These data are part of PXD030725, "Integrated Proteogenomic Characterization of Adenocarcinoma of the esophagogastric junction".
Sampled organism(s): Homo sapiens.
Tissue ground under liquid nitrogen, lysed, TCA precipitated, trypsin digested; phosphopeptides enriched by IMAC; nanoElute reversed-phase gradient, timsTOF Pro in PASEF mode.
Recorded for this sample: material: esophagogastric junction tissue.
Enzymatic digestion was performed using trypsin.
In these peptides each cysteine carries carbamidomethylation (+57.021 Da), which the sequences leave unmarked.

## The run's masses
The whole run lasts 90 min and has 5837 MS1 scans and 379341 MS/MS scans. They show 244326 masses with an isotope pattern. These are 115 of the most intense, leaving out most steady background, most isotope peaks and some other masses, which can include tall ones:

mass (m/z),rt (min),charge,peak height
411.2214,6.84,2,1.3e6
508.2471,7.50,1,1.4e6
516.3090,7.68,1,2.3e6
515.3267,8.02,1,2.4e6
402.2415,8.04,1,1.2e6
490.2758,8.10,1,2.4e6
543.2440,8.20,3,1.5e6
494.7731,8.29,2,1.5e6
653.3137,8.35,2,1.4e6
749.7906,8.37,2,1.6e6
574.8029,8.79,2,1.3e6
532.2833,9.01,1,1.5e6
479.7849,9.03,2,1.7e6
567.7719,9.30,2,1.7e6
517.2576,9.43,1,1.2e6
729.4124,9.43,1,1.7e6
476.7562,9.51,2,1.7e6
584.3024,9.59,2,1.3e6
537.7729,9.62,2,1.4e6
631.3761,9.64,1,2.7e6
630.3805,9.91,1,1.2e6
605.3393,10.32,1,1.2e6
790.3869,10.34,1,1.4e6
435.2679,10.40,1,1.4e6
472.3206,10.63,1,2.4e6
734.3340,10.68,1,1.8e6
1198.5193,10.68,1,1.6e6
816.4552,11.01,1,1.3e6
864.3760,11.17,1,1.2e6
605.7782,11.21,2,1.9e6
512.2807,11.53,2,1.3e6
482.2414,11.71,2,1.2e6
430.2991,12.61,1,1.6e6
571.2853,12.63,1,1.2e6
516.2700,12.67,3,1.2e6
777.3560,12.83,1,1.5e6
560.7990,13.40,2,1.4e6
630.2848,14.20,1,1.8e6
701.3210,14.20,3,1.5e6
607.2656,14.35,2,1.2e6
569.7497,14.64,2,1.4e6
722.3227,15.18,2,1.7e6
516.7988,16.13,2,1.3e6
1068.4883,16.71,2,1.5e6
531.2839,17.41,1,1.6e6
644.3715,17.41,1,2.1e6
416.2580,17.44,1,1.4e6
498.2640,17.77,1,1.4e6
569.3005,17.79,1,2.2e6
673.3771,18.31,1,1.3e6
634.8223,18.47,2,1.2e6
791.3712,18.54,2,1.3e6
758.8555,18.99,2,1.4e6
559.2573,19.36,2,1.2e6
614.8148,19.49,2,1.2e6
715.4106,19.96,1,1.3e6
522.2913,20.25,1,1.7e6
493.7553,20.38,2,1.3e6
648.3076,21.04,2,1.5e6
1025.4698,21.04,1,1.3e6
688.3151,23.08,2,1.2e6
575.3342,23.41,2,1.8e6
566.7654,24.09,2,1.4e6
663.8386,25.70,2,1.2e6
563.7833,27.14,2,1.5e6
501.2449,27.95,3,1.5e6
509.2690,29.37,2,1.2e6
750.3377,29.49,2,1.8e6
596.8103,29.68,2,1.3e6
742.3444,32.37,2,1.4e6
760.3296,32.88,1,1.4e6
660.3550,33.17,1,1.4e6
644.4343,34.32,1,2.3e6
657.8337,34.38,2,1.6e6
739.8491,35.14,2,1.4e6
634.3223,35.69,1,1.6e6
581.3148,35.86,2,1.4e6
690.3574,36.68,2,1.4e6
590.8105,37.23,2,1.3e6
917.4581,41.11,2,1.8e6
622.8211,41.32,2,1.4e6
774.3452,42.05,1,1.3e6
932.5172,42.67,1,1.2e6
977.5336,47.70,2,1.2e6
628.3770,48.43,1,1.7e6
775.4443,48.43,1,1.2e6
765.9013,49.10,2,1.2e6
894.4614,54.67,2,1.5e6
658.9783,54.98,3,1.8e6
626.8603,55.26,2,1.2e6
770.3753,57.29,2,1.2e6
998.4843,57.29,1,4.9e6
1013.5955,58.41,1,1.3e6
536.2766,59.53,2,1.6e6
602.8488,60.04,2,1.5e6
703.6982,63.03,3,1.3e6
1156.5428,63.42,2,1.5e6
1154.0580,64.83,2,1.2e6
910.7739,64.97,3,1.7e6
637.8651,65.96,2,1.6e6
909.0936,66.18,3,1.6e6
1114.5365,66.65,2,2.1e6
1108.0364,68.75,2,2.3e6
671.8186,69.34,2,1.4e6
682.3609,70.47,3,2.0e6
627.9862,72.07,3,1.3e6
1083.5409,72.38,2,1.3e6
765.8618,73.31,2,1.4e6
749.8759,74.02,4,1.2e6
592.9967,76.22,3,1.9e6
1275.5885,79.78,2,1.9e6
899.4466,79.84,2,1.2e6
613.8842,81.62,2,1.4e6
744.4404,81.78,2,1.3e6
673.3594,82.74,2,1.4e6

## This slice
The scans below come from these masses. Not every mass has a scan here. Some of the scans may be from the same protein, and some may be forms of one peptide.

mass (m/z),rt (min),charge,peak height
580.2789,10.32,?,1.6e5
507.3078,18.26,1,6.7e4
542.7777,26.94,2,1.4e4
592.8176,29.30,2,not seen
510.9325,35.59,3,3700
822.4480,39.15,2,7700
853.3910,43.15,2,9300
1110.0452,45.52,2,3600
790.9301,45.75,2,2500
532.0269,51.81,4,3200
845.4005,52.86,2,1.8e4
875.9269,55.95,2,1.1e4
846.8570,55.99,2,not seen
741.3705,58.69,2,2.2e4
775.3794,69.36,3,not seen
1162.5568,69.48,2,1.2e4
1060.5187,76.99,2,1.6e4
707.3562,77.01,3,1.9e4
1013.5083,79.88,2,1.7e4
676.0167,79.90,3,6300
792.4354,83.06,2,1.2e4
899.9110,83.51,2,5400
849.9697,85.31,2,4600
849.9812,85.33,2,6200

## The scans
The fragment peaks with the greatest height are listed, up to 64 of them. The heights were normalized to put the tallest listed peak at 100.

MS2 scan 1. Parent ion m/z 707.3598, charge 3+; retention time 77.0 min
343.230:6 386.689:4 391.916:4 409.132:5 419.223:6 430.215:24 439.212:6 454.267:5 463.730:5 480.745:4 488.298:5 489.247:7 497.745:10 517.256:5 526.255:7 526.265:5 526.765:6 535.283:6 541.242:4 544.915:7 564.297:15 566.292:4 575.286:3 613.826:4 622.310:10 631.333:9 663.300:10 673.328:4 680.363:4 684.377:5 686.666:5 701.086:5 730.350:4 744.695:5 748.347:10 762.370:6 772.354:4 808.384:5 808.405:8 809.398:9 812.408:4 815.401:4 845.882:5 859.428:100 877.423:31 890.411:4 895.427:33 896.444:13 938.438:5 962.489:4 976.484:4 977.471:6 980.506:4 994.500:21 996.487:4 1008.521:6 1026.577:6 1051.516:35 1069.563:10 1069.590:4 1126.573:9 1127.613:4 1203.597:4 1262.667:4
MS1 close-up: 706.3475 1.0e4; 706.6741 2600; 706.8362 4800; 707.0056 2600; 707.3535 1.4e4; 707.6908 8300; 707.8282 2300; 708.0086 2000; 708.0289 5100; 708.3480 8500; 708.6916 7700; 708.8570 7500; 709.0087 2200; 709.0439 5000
ID: HLELEWSVGPIPVGDTWGK
Match probability: 99%
Next best: n/a
Peaks accounted for:
* 430.22 = y8^2
* 439.21 = b7-H2O^2
* 497.75 = b8^2
* 517.26 = b9-H2O^2
* 526.27 = b9^2
* 526.77 = y10-NH3^2
* 535.28 = y10^2
* 622.31 = b5
* 631.33 = b11^2
* 663.30 = y6
* 762.37 = y7
* 808.41 = b6
* 815.40 = b15^2
* 859.43 = y8
* 877.42 = b7-H2O
* 895.43 = b7
* 976.48 = b8-H2O
* 994.50 = b8
* 1051.52 = b9
* 1069.56 = y10
* 1126.57 = y11

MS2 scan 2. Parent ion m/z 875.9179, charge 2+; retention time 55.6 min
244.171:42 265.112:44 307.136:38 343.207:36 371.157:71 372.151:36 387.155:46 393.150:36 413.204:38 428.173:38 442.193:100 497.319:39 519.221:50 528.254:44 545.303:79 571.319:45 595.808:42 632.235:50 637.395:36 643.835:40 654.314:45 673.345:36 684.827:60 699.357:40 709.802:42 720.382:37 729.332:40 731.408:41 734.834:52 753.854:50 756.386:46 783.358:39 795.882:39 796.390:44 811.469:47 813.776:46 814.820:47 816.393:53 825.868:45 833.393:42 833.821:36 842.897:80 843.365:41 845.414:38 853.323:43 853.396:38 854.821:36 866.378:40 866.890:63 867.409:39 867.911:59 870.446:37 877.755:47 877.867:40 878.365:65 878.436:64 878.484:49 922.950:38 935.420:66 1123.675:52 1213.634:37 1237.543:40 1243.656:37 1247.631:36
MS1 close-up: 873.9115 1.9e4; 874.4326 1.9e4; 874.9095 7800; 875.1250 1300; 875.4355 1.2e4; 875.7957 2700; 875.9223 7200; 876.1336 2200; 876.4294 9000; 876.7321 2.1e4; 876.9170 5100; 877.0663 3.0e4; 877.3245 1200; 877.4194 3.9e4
ID: unidentified

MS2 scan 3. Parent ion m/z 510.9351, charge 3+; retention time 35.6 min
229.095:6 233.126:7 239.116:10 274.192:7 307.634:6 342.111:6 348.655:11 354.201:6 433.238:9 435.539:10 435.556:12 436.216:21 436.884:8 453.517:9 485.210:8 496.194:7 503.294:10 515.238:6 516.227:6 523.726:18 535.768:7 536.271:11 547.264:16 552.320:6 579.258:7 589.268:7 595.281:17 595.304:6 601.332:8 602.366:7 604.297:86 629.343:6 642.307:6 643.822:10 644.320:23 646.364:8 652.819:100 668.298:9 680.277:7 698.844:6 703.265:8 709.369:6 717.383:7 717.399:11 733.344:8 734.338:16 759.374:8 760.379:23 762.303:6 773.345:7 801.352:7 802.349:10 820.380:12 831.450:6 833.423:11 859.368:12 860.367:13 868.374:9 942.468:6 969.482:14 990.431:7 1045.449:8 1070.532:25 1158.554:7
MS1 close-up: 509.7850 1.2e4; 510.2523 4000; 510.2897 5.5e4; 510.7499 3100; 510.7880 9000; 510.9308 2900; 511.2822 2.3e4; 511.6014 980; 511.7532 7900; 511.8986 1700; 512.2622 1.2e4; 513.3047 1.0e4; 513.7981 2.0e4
ID: LLPHTHDDVGWLK
Match probability: 99%
Next best: n/a
Peaks accounted for:
* 239.12 = HT internal
* 435.56 = y11^3
* 503.29 = y4
* 535.77 = y9^2
* 602.37 = y5
* 604.30 = y10^2
* 643.82 = y11-H2O^2
* 644.32 = y11-NH3^2
* 652.82 = y11^2
* 709.37 = y12^2
* 717.40 = y6
* 969.48 = y8
* 1070.53 = y9

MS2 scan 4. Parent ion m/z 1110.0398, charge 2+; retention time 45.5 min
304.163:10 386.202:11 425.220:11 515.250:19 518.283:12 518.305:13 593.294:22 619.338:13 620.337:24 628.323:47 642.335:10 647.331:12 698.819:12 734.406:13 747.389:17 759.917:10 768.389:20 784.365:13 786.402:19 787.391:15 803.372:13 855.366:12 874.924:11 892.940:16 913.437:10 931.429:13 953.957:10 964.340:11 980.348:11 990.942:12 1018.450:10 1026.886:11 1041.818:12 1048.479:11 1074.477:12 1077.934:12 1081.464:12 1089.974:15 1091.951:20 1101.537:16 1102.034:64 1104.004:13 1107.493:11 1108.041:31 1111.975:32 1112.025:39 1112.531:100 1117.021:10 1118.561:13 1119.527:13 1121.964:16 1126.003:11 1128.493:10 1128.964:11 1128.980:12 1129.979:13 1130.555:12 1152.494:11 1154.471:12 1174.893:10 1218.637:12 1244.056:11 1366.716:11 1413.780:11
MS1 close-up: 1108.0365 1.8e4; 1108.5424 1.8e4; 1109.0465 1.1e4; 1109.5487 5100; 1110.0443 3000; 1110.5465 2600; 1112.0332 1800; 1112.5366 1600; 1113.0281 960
ID: TVNAELSASEQDNLQTTLER
Match probability: 75%
Next best: n/a
Peaks accounted for:
* 304.16 = y2
* 386.20 = b4
* 515.25 = b5
* 619.34 = y5
* 628.32 = b6
* 747.39 = y6
* 768.39 = b8-H2O
* 786.40 = b8
* 787.39 = y14-H2O^2
* 1101.54 = p-NH3^2
* 1112.53 = b11-H2O

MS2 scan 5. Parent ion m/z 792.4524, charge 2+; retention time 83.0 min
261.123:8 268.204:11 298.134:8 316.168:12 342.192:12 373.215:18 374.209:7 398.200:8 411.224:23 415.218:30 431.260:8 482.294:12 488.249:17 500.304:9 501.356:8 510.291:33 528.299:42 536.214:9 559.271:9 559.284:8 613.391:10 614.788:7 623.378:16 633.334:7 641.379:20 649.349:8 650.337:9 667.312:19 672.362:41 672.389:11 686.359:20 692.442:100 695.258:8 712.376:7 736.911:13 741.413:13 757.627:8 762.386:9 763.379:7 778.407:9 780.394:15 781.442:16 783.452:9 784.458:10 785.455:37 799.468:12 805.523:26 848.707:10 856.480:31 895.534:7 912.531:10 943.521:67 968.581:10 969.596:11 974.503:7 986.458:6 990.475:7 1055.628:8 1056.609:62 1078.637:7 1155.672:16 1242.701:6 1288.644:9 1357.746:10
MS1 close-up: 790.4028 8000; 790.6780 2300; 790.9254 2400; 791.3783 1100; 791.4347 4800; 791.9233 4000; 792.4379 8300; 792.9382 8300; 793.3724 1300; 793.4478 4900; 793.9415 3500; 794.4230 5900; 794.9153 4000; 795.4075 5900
ID: ILDSVISALLADPTR
Match probability: 99%
Next best: n/a
Peaks accounted for:
* 373.22 = y3
* 411.22 = b4-H2O
* 415.22 = LDSV internal
* 488.25 = y4
* 500.30 = a5
* 510.29 = b5-H2O
* 528.30 = b5
* 559.28 = y5
* 613.39 = a6
* 623.38 = b6-H2O
* 641.38 = b6
* 672.36 = y6
* 781.44 = b8-H2O
* 783.45 = p-H2O^2
* 785.46 = y7
* 799.47 = b8
* 856.48 = y8
* 912.53 = b9
* 943.52 = y9
* 1056.61 = y10
* 1078.64 = b11-H2O
* 1155.67 = y11
* 1242.70 = y12
* 1357.75 = y13

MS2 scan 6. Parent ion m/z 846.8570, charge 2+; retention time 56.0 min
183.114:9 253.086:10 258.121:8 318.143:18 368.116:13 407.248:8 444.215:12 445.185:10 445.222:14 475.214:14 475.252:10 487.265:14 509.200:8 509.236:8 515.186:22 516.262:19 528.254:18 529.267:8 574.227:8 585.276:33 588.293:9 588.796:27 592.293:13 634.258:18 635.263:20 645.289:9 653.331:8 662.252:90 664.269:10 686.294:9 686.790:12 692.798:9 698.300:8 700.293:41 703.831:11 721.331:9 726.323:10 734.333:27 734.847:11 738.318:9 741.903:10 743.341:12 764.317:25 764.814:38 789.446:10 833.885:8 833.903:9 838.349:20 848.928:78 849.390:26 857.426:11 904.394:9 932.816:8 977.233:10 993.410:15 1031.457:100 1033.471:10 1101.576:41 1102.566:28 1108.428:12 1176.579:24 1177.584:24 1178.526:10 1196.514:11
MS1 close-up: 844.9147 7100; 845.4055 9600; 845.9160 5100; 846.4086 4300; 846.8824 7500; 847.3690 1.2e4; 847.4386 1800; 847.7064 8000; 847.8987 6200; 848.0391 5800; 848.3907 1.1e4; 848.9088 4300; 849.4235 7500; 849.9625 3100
ID: HDDFFPYADGPHQF
Match probability: 99%
Next best: n/a
Peaks accounted for:
* 368.12 = b3
* 515.19 = b4
* 528.25 = y4
* 574.23 = b10-H2O^2
* 585.28 = y5
* 634.26 = a5
* 662.25 = b5
* 700.29 = y6
* 764.32 = b13^2
* 764.81 = b13^2 isotope
* 838.35 = p-NH3^2
* 993.41 = b8
* 1031.46 = y9
* 1108.43 = b9
* 1178.53 = y10

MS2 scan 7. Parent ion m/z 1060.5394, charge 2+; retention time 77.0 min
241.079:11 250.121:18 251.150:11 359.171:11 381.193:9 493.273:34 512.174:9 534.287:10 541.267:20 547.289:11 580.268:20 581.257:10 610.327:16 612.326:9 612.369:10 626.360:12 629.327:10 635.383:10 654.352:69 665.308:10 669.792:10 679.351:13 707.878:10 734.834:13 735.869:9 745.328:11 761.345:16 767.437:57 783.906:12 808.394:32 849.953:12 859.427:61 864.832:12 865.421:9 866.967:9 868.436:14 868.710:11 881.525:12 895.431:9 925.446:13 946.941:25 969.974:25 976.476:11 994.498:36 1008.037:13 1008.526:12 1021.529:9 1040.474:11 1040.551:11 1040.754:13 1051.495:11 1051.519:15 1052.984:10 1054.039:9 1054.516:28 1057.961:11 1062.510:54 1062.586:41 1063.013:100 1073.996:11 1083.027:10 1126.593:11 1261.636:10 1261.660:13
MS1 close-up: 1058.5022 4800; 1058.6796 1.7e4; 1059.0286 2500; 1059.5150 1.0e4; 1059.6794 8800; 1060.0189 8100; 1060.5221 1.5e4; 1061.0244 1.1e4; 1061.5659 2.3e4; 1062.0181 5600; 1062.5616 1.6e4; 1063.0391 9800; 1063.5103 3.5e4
Same neutral mass as scan 1, at another charge and at about the same time. Shared peaks include that scan's b6, b7, b8, b9, y8 and y11.
ID: HLELEWSVGPIPVGDTWGK
Match probability: 90%
Next best: n/a
Peaks accounted for:
* 251.15 = b2
* 493.27 = b4
* 808.39 = b6
* 859.43 = y8
* 895.43 = b7
* 976.48 = b8-H2O
* 994.50 = b8
* 1051.52 = b9
* 1126.59 = y11
* 1261.66 = b11

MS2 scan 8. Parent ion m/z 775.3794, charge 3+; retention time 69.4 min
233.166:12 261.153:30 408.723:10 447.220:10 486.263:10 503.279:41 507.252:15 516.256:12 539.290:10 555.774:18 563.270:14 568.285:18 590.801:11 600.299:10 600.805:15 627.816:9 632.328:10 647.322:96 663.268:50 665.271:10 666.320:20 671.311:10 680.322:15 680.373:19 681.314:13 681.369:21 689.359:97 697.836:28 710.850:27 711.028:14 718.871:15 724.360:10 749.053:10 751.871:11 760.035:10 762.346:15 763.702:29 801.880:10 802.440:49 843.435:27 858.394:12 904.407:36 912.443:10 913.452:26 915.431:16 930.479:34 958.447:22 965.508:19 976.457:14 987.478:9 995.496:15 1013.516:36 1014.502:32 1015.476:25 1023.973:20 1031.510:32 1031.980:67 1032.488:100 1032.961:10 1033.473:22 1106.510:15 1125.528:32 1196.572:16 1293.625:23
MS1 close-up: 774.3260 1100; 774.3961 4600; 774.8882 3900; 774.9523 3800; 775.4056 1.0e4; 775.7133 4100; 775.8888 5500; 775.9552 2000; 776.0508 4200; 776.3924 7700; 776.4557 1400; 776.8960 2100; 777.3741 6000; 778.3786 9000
ID: GSSVHVLYSTPACYLWELNK
Match probability: 99%
Next best: n/a
Peaks accounted for:
* 261.15 = y2
* 486.26 = y4-NH3
* 503.28 = y4
* 507.25 = b10-H2O^2
* 516.26 = b10^2
* 555.77 = b11-H2O^2
* 563.27 = y8^2
* 600.30 = b12^2
* 647.32 = y10^2
* 671.31 = b13-H2O^2
* 680.32 = b13^2
* 680.37 = b7
* 689.36 = y5
* 697.84 = y11^2
* 802.44 = y6
* 843.44 = b8
* 912.44 = b9-H2O
* 930.48 = b9
* 965.51 = y7
* 1013.52 = b10-H2O
* 1031.51 = b10
* 1032.49 = b18^2
* 1125.53 = y8
* 1196.57 = y9
* 1293.63 = y10

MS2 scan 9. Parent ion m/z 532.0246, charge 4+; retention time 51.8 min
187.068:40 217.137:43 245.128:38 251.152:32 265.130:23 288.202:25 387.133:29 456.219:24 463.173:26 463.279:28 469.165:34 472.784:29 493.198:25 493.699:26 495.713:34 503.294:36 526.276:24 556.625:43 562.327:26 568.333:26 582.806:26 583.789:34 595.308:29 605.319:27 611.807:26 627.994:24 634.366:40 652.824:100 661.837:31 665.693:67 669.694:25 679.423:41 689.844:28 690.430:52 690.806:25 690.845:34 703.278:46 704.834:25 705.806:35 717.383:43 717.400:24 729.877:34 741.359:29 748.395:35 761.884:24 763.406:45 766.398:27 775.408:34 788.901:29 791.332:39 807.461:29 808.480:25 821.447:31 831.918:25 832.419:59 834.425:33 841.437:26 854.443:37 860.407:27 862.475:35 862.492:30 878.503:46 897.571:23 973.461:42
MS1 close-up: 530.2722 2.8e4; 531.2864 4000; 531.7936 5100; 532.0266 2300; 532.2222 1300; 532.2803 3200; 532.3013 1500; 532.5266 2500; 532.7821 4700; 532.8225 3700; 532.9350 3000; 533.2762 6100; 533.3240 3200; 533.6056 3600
Compared with scan 3, this peptide measures about 594.29 Da heavier. Shared peaks include that scan's y4, y6 and y11^2.
ID: MLNVHLLPHTHDDVGWLK
Match probability: 75%
Next best: n/a
Peaks accounted for:
* 217.14 = a2
* 245.13 = b2
* 503.29 = y4
* 556.63 = y14^3
* 595.31 = b5
* 652.82 = y11^2
* 717.40 = y6
* 831.92 = b15-NH3^2
* 832.42 = y7
* 834.43 = y14^2

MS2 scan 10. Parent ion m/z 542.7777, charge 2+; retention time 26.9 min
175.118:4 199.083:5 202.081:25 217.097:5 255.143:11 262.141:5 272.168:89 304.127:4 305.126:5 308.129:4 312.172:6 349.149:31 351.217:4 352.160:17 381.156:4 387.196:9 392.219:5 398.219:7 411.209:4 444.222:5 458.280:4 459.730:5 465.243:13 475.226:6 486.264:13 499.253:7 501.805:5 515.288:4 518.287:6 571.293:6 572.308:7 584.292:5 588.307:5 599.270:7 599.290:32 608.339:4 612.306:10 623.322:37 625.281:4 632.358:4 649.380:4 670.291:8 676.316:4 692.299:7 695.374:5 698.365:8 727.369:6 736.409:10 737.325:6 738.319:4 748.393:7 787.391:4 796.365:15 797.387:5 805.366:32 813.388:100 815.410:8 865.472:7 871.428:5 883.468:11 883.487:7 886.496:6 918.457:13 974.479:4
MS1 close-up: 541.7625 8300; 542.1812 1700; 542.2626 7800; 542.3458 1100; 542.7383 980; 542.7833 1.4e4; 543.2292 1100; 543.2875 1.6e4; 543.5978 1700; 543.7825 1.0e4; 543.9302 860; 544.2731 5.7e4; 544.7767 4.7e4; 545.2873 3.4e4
ID: SNFLHVDPR
Match probability: 99%
Next best: n/a
Peaks accounted for:
* 175.12 = y1
* 202.08 = b2
* 255.14 = y2-NH3
* 272.17 = y2
* 349.15 = b3
* 352.16 = HVD internal
* 387.20 = y3
* 398.22 = FLH internal
* 444.22 = b4-H2O
* 465.24 = LHVD internal
* 486.26 = y4
* 499.25 = y8^2
* 571.29 = a5
* 599.29 = b5
* 623.32 = y5
* 698.37 = b6
* 736.41 = y6
* 796.37 = b7-NH3
* 813.39 = b7
* 865.47 = y7-H2O
* 883.49 = y7

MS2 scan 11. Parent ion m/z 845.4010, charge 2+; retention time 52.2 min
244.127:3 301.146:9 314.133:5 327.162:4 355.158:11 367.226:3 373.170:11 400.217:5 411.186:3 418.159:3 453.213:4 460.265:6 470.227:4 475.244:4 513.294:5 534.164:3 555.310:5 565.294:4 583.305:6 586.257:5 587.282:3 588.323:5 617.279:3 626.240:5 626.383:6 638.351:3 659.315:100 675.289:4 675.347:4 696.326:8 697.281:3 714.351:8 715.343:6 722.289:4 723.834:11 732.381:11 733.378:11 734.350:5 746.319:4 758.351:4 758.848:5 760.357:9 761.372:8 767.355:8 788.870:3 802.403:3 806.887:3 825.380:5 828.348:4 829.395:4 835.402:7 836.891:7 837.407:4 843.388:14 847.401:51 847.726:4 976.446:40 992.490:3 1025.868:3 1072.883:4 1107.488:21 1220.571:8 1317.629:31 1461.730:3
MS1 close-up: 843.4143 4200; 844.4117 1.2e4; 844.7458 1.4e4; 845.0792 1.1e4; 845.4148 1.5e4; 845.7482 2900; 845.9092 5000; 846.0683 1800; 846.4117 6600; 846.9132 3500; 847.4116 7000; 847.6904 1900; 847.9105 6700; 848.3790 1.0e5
ID: GVSEPLMEN(deam)GSGAWVR
Match probability: 99%
Next best: n/a
Peaks accounted for:
* 244.13 = b3
* 314.13 = SEP internal
* 355.16 = b4-H2O
* 373.17 = b4
* 460.27 = y3
* 470.23 = b5
* 513.29 = y4-H2O
* 555.31 = a6
* 565.29 = b6-H2O
* 583.31 = b6
* 586.26 = PLMEN(deam) internal
* 588.32 = y5
* 659.32 = y12^2
* 675.35 = y6
* 696.33 = b7-H2O
* 714.35 = b7
* 715.34 = y7-NH3
* 723.83 = y13^2
* 732.38 = y7
* 758.35 = y14-H2O^2
* 758.85 = y14-NH3^2
* 767.36 = y14^2
* 825.38 = b8-H2O
* 829.40 = y8-H2O
* 836.89 = p-NH3^2
* 843.39 = b8
* 847.40 = y8
* 976.45 = y9
* 1107.49 = y10
* 1220.57 = y11
* 1317.63 = y12

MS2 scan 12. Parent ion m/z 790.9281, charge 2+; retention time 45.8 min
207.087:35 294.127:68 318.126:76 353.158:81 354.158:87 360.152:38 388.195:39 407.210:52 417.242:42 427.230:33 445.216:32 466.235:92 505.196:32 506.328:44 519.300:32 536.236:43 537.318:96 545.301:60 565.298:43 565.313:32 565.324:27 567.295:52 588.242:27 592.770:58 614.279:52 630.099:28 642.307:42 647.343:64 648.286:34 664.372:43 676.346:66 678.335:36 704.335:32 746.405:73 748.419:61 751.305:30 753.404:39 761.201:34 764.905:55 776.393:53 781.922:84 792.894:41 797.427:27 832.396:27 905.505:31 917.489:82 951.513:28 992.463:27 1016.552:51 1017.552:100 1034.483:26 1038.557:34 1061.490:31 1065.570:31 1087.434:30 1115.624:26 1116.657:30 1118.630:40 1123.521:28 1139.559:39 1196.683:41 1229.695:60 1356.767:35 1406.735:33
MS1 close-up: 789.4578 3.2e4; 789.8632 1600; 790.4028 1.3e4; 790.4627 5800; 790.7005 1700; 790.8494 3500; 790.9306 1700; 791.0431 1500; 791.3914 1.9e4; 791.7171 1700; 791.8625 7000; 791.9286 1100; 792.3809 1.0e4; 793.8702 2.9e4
ID: SHQLVVQLMQQAAK
Match probability: 99%
Next best: n/a
Peaks accounted for:
* 207.09 = b2-H2O
* 353.16 = b3
* 417.24 = y4
* 466.24 = b4
* 545.30 = y5
* 565.31 = b5
* 647.34 = b6-NH3
* 664.37 = b6
* 676.35 = y6
* 781.92 = p-H2O^2
* 905.51 = b8
* 917.49 = y8
* 1016.55 = y9
* 1115.62 = y10
* 1356.77 = y12

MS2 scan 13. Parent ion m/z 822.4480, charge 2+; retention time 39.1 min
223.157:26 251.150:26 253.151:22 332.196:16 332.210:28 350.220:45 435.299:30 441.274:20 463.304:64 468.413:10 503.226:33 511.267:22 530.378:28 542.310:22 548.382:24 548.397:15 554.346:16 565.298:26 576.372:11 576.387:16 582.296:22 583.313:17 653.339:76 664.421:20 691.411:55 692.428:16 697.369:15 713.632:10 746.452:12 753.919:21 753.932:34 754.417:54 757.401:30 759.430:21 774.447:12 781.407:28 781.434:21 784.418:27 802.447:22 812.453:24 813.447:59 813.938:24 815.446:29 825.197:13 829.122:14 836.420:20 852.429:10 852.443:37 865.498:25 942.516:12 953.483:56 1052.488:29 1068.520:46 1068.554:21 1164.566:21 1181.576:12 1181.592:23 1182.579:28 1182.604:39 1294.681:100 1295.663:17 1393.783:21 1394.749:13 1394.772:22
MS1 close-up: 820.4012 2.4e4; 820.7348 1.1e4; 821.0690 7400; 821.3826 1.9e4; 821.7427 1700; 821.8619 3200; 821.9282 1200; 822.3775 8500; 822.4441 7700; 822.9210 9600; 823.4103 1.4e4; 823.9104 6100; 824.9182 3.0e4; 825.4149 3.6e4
ID: HLVLLDTAQAAAAGHR
Match probability: 99%
Next best: n/a
Peaks accounted for:
* 223.16 = a2
* 251.15 = b2
* 332.21 = b3-H2O
* 350.22 = b3
* 463.30 = b4
* 511.27 = y5
* 576.39 = b5
* 582.30 = y12-H2O^2
* 653.34 = y7
* 691.41 = b6
* 697.37 = y14^2
* 753.92 = y15^2
* 774.45 = b7-H2O
* 781.41 = y8
* 813.45 = p-H2O^2
* 813.94 = p-NH3^2
* 852.44 = y9
* 953.48 = y10
* 1068.52 = y11
* 1164.57 = y12-NH3
* 1181.59 = y12
* 1294.68 = y13

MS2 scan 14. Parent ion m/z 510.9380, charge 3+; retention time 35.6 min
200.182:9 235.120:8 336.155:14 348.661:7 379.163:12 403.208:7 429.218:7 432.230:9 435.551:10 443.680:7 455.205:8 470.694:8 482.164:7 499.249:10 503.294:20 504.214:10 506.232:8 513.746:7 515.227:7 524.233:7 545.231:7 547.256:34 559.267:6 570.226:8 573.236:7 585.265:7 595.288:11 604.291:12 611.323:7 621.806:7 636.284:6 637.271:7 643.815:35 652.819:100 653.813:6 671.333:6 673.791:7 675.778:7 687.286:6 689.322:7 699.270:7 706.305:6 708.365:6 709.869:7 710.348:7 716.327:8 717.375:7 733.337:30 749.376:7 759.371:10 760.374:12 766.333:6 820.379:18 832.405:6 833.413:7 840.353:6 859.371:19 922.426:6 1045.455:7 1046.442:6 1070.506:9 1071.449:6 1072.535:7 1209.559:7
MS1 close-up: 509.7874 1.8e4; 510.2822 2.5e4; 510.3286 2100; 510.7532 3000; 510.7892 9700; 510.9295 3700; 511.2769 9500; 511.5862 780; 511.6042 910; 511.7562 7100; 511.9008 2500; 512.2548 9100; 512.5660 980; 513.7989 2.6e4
The same precursor as scan 3 and at about the same time. Shared peaks include that scan's y4, y10^2 and y11^2.
ID: LLPHTHDDVGWLK
Match probability: 90%
Next best: n/a
Peaks accounted for:
* 503.29 = y4
* 595.29 = y10-H2O^2
* 604.29 = y10^2
* 643.82 = y11-H2O^2
* 652.82 = y11^2
* 717.38 = y6
* 832.41 = y7
* 1070.51 = y9

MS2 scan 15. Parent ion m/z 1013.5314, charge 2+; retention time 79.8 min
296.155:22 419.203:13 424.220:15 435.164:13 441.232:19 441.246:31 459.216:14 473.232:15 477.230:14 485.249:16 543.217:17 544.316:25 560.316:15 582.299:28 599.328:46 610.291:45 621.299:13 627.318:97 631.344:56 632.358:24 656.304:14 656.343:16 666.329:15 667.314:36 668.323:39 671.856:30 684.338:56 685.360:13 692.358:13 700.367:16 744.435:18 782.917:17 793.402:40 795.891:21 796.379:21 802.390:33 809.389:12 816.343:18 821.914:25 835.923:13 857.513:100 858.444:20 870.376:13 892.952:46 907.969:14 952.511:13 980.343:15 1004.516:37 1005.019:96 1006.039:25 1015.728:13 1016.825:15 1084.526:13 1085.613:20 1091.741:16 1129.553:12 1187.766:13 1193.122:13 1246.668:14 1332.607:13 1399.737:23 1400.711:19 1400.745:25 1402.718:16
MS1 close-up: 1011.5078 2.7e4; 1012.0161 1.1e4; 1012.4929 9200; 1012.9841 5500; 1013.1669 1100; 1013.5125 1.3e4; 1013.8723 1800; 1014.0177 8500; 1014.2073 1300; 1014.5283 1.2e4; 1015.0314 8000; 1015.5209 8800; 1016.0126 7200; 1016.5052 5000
ID: QLAAGWGPCEVLLSNALAR
Match probability: 99%
Next best: n/a
Peaks accounted for:
* 296.16 = b3-NH3
* 424.22 = b5-NH3
* 441.25 = b5
* 544.32 = y5
* 599.33 = a6
* 610.29 = b6-NH3
* 627.32 = b6
* 631.34 = y6
* 656.34 = a7
* 666.33 = b7-H2O
* 667.31 = b7-NH3
* 671.86 = y12^2
* 684.34 = b7
* 700.37 = y13^2
* 744.44 = y7
* 793.40 = y14^2
* 821.91 = y15^2
* 857.51 = y8
* 892.95 = y17^2
* 1004.52 = p-H2O^2
* 1005.02 = p-NH3^2
* 1085.61 = y10
* 1399.74 = y13
* 1400.75 = y13 isotope

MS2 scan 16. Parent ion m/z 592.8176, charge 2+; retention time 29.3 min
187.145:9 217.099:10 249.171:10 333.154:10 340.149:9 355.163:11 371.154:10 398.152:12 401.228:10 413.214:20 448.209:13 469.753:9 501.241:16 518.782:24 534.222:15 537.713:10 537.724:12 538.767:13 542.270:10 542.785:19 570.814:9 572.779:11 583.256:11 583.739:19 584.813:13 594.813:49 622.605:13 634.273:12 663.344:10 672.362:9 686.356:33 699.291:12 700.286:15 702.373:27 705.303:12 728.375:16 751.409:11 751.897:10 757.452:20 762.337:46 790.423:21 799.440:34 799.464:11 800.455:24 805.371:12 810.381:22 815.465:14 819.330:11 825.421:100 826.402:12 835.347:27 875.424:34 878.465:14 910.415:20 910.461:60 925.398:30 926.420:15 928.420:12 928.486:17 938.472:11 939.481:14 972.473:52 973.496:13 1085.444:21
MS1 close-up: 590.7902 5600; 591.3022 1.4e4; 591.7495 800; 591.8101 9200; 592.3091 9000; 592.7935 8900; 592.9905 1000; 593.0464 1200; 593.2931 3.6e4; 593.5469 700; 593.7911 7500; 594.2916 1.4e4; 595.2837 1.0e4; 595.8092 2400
ID: IVPLGAADTDGR
Match probability: 90%
Next best: n/a
Peaks accounted for:
* 448.21 = y4
* 634.27 = y6
* 705.30 = y7
* 762.34 = y8
* 875.42 = y9
* 972.47 = y10

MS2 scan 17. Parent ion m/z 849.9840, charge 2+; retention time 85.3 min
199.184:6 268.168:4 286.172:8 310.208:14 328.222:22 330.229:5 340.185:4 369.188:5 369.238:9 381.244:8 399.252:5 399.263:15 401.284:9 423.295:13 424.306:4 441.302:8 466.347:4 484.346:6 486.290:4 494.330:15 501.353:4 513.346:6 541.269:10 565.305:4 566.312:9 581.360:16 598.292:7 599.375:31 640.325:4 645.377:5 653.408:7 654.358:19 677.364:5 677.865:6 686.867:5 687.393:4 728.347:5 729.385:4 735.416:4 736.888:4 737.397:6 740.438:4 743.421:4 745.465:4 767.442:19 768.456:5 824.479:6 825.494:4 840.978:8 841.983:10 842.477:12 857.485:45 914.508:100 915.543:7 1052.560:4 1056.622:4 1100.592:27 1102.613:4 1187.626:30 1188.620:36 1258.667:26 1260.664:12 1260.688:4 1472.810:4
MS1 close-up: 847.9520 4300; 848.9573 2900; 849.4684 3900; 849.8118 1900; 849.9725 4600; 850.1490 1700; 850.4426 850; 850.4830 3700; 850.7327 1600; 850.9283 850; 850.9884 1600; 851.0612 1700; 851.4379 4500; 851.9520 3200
ID: LLTLASWGPEMVLLR
Match probability: 99%
Next best: n/a
Peaks accounted for:
* 199.18 = a2
* 310.21 = b3-H2O
* 328.22 = b3
* 401.28 = y3
* 423.30 = b4-H2O
* 441.30 = b4
* 494.33 = b5-H2O
* 581.36 = b6-H2O
* 599.38 = b6
* 677.36 = y12-H2O^2
* 677.87 = y12-NH3^2
* 736.89 = y13^2
* 737.40 = y13^2 isotope
* 743.42 = y6-NH3
* 767.44 = b7-H2O
* 824.48 = b8-H2O
* 840.98 = p-H2O^2
* 842.48 = b8
* 857.49 = y7
* 914.51 = y8
* 1100.59 = y9
* 1187.63 = y10
* 1188.62 = y10 isotope
* 1258.67 = y11
* 1472.81 = y13

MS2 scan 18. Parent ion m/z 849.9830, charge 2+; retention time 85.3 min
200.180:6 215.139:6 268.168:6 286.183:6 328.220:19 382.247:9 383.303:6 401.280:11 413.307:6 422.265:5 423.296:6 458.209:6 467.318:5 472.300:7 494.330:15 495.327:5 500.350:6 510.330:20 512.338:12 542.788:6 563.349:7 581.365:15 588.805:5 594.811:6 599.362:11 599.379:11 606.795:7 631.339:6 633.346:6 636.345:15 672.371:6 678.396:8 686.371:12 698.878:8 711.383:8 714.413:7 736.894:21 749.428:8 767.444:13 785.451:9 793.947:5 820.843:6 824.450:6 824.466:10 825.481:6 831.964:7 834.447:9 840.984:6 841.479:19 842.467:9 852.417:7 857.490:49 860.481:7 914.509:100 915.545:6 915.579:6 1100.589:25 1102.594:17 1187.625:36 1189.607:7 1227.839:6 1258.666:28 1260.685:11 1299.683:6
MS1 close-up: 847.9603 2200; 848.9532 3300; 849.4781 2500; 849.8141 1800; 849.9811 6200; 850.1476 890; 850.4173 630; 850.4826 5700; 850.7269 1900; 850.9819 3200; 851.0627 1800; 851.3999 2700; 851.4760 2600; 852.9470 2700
Same precursor as scan 17 and at about the same time. Recurring here: that scan's b8, y3, y7, y8, y9, y10, y11 and y13^2.
ID: LLTLASWGPEMVLLR
Match probability: 99%
Next best: n/a
Peaks accounted for:
* 215.14 = LT internal
* 328.22 = b3
* 401.28 = y3
* 423.30 = b4-H2O
* 494.33 = b5-H2O
* 500.35 = y4
* 512.34 = b5
* 581.37 = b6-H2O
* 599.38 = b6
* 686.37 = y12^2
* 736.89 = y13^2
* 767.44 = b7-H2O
* 785.45 = b7
* 824.47 = b8-H2O
* 840.98 = p-H2O^2
* 841.48 = p-NH3^2
* 842.47 = b8
* 857.49 = y7
* 914.51 = y8
* 1100.59 = y9
* 1187.63 = y10
* 1258.67 = y11

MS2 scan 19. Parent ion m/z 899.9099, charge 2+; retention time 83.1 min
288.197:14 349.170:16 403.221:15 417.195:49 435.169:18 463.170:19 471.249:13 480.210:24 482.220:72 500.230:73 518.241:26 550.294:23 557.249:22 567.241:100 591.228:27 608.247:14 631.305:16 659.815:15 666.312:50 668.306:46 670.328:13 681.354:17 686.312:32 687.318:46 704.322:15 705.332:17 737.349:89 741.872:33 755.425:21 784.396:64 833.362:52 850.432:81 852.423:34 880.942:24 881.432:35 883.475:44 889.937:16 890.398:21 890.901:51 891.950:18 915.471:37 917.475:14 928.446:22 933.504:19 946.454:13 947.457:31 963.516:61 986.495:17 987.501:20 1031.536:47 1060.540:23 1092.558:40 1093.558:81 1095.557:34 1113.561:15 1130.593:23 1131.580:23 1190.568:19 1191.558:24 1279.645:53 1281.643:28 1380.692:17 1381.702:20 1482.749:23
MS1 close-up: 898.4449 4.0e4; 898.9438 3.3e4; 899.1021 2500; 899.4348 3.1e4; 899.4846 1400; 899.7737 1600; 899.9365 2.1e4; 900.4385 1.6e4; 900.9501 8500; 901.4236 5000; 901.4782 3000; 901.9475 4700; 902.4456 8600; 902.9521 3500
ID: no reliable match
Some peaks fit a peptide that may have been co-isolated: DSITTWEILAVSMSDK, 2+, precursor 898.44. Ions: y3 349.17, b4 417.20, y4 480.21, y5 567.24, y6 666.31, b6 704.32, y7 737.35, b7 833.36, y8 850.43, b8 946.45, y9 963.52, y10 1092.56

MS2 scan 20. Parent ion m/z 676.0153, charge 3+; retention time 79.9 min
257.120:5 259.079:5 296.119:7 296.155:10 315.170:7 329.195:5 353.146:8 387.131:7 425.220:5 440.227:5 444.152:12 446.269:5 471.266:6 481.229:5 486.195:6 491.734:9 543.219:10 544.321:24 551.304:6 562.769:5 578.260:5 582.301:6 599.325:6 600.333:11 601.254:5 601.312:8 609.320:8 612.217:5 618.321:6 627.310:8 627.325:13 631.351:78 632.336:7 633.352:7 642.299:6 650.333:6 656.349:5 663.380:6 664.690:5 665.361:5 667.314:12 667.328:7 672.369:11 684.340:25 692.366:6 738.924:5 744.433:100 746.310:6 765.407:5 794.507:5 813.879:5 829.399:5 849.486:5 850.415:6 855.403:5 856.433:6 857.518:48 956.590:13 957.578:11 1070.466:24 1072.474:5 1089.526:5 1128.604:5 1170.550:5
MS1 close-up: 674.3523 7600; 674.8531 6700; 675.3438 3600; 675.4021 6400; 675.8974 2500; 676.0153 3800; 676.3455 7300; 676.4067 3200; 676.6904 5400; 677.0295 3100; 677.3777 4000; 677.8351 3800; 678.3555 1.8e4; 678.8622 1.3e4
The same neutral mass as scan 15, in a different charge state and at about the same time. The peaks in common include scan 15's b6, b7, y5, y6, y7 and y8.
ID: QLAAGWGPCEVLLSNALAR
Match probability: 90%
Next best: n/a
Peaks accounted for:
* 296.16 = b3-NH3
* 387.13 = PCE internal
* 444.15 = GPCE internal
* 544.32 = y5
* 599.33 = a6
* 609.32 = b6-H2O
* 627.33 = b6
* 631.35 = y6
* 656.35 = a7
* 667.31 = b7-NH3
* 684.34 = b7
* 744.43 = y7
* 857.52 = y8
* 956.59 = y9
* 1070.47 = b10

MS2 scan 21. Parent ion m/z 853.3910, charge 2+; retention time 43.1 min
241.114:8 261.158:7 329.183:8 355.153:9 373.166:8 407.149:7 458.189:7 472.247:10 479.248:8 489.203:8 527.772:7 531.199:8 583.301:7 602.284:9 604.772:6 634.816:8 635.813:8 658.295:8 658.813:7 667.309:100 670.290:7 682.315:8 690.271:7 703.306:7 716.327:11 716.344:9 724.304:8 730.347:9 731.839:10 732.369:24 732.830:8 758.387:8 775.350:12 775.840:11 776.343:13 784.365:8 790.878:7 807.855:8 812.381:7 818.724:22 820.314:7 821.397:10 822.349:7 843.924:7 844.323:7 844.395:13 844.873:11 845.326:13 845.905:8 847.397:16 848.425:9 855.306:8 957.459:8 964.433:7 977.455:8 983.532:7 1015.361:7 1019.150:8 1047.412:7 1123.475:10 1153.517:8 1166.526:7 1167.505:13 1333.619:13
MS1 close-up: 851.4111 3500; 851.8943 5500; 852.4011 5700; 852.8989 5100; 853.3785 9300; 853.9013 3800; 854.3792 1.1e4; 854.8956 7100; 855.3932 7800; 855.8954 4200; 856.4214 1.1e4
Relative to scan 11, this peptide measures about 15.98 Da heavier. Shared peaks include scan 11's b4, b6, y7 and y8. Moved by the same mass, divided by the ion's charge: that scan's b7 to 730.35, y10 to 1123.48, y12 to 1333.62, y12^2 to 667.31, y13^2 to 731.84.
ID: GVSEPLM(ox)EN(deam)GSGAWVR
Match probability: 85%
Next best: n/a
Peaks accounted for:
* 355.15 = b4-H2O
* 373.17 = b4
* 583.30 = b6
* 658.30 = y12-H2O^2
* 658.81 = y12-NH3^2
* 667.31 = y12^2
* 730.35 = b7
* 731.84 = y13^2
* 732.37 = y7
* 775.35 = y14^2
* 844.40 = p-H2O^2
* 844.87 = p-NH3^2
* 847.40 = y8
* 1123.48 = y10
* 1333.62 = y12

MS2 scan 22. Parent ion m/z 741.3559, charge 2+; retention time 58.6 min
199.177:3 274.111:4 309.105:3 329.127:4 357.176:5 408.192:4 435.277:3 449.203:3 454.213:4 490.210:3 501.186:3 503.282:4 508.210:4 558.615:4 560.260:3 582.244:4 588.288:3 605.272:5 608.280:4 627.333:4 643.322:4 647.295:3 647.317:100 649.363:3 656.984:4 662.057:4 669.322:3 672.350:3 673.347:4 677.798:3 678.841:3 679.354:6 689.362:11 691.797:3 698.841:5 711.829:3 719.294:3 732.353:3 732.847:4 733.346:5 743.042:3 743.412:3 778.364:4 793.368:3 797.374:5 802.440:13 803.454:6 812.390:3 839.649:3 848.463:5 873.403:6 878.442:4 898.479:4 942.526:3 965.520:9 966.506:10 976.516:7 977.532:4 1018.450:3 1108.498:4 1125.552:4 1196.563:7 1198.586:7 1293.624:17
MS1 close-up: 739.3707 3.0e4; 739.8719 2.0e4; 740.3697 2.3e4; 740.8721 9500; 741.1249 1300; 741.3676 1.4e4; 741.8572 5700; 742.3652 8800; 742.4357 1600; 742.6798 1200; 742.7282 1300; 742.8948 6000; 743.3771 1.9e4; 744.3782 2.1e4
Compared with scan 8, the neutral mass is about 842.42 Da lighter. Shared peaks include that scan's y4, y5, y6, y7, y8, y9, y10 and y10^2.
ID: STPACYLWELNK
Match probability: 99%
Next best: n/a
Peaks accounted for:
* 329.13 = PAC internal
* 357.18 = b4
* 503.28 = y4
* 605.27 = PACYL internal
* 647.32 = y10^2
* 689.36 = y5
* 732.35 = p-H2O^2
* 732.85 = p-NH3^2
* 733.35 = p-NH3^2 isotope
* 793.37 = b7
* 802.44 = y6
* 965.52 = y7
* 1108.50 = b9
* 1125.55 = y8
* 1196.56 = y9
* 1293.62 = y10

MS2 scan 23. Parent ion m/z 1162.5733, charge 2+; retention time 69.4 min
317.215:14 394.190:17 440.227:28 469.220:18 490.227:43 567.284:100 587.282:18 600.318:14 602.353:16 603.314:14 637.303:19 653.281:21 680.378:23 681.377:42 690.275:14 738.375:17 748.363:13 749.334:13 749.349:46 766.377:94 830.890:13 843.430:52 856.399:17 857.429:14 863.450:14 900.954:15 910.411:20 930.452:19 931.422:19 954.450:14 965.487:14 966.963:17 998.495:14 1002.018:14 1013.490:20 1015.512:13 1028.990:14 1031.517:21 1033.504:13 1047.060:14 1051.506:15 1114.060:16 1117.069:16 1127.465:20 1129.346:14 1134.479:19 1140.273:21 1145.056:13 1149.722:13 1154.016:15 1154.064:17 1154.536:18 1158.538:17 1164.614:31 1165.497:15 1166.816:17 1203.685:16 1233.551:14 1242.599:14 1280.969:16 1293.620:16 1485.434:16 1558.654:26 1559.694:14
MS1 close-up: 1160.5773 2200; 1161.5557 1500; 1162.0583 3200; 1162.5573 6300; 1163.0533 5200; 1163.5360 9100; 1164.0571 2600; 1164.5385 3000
The same neutral mass as scan 8, in a different charge state and at about the same time. Shared peaks include scan 8's b7, b8, b10, y7 and y10.
ID: GSSVHVLYSTPACYLWELNK
Match probability: 90%
Next best: n/a
Peaks accounted for:
* 567.28 = b6
* 600.32 = b12^2
* 680.38 = b7
* 843.43 = b8
* 930.45 = b9
* 965.49 = y7
* 966.96 = b17-H2O^2
* 1013.49 = b10-H2O
* 1031.52 = b10
* 1154.06 = p-NH3^2
* 1293.62 = y10

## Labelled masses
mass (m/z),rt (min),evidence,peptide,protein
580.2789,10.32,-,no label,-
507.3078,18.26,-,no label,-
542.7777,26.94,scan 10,SNFLHVDPR,TMPO
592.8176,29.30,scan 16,IVPLGAADTDGR,MAGI1
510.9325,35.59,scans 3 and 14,LLPHTHDDVGWLK,MAN2B1
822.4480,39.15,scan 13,HLVLLDTAQAAAAGHR,MAN2B1
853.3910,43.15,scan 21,GVSEPLM(ox)EN(deam)GSGAWVR,MAN2B1
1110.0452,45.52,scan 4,TVNAELSASEQDNLQTTLER (uncertain),"XPC, if the peptide is right"
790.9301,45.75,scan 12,SHQLVVQLMQQAAK,MAGI1
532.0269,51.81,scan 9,MLNVHLLPHTHDDVGWLK (uncertain),"MAN2B1, if the peptide is right"
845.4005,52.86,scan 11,GVSEPLMEN(deam)GSGAWVR,MAN2B1
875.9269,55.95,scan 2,no label,-
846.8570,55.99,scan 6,HDDFFPYADGPHQF,MAN2B1
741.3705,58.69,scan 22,STPACYLWELNK,MAN2B1
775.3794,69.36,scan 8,GSSVHVLYSTPACYLWELNK,MAN2B1
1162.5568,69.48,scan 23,GSSVHVLYSTPACYLWELNK,MAN2B1
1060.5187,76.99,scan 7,HLELEWSVGPIPVGDTWGK,MAN2B1
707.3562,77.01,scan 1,HLELEWSVGPIPVGDTWGK,MAN2B1
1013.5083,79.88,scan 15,QLAAGWGPCEVLLSNALAR,MAN2B1
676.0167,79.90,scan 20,QLAAGWGPCEVLLSNALAR,MAN2B1
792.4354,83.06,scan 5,ILDSVISALLADPTR,MAN2B1
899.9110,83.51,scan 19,no label,-
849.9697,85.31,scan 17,LLTLASWGPEMVLLR,MAN2B1
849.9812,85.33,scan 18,LLTLASWGPEMVLLR,MAN2B1

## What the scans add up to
- Scans 1, 3, 5, 6, 7, 8, 11, 13, 14, 15, 17, 18, 20, 21, 22 and 23: 10 peptides of Lysosomal alpha-mannosidase (MAN2B1, O00754). These scans cover residues 67-79, 100-114, 346-365, 374-387, 464-482, 709-727, 824-839, 842-857 and 902-916 of its 1011 residues. Scan 9 may belong here too.
- Scans 12 and 16: 2 peptides of Membrane-associated guanylate kinase, WW and PDZ domain-containing protein 1 (MAGI1, Q96QZ7). These scans cover residues 870-881 and 900-913 of its 1491 residues.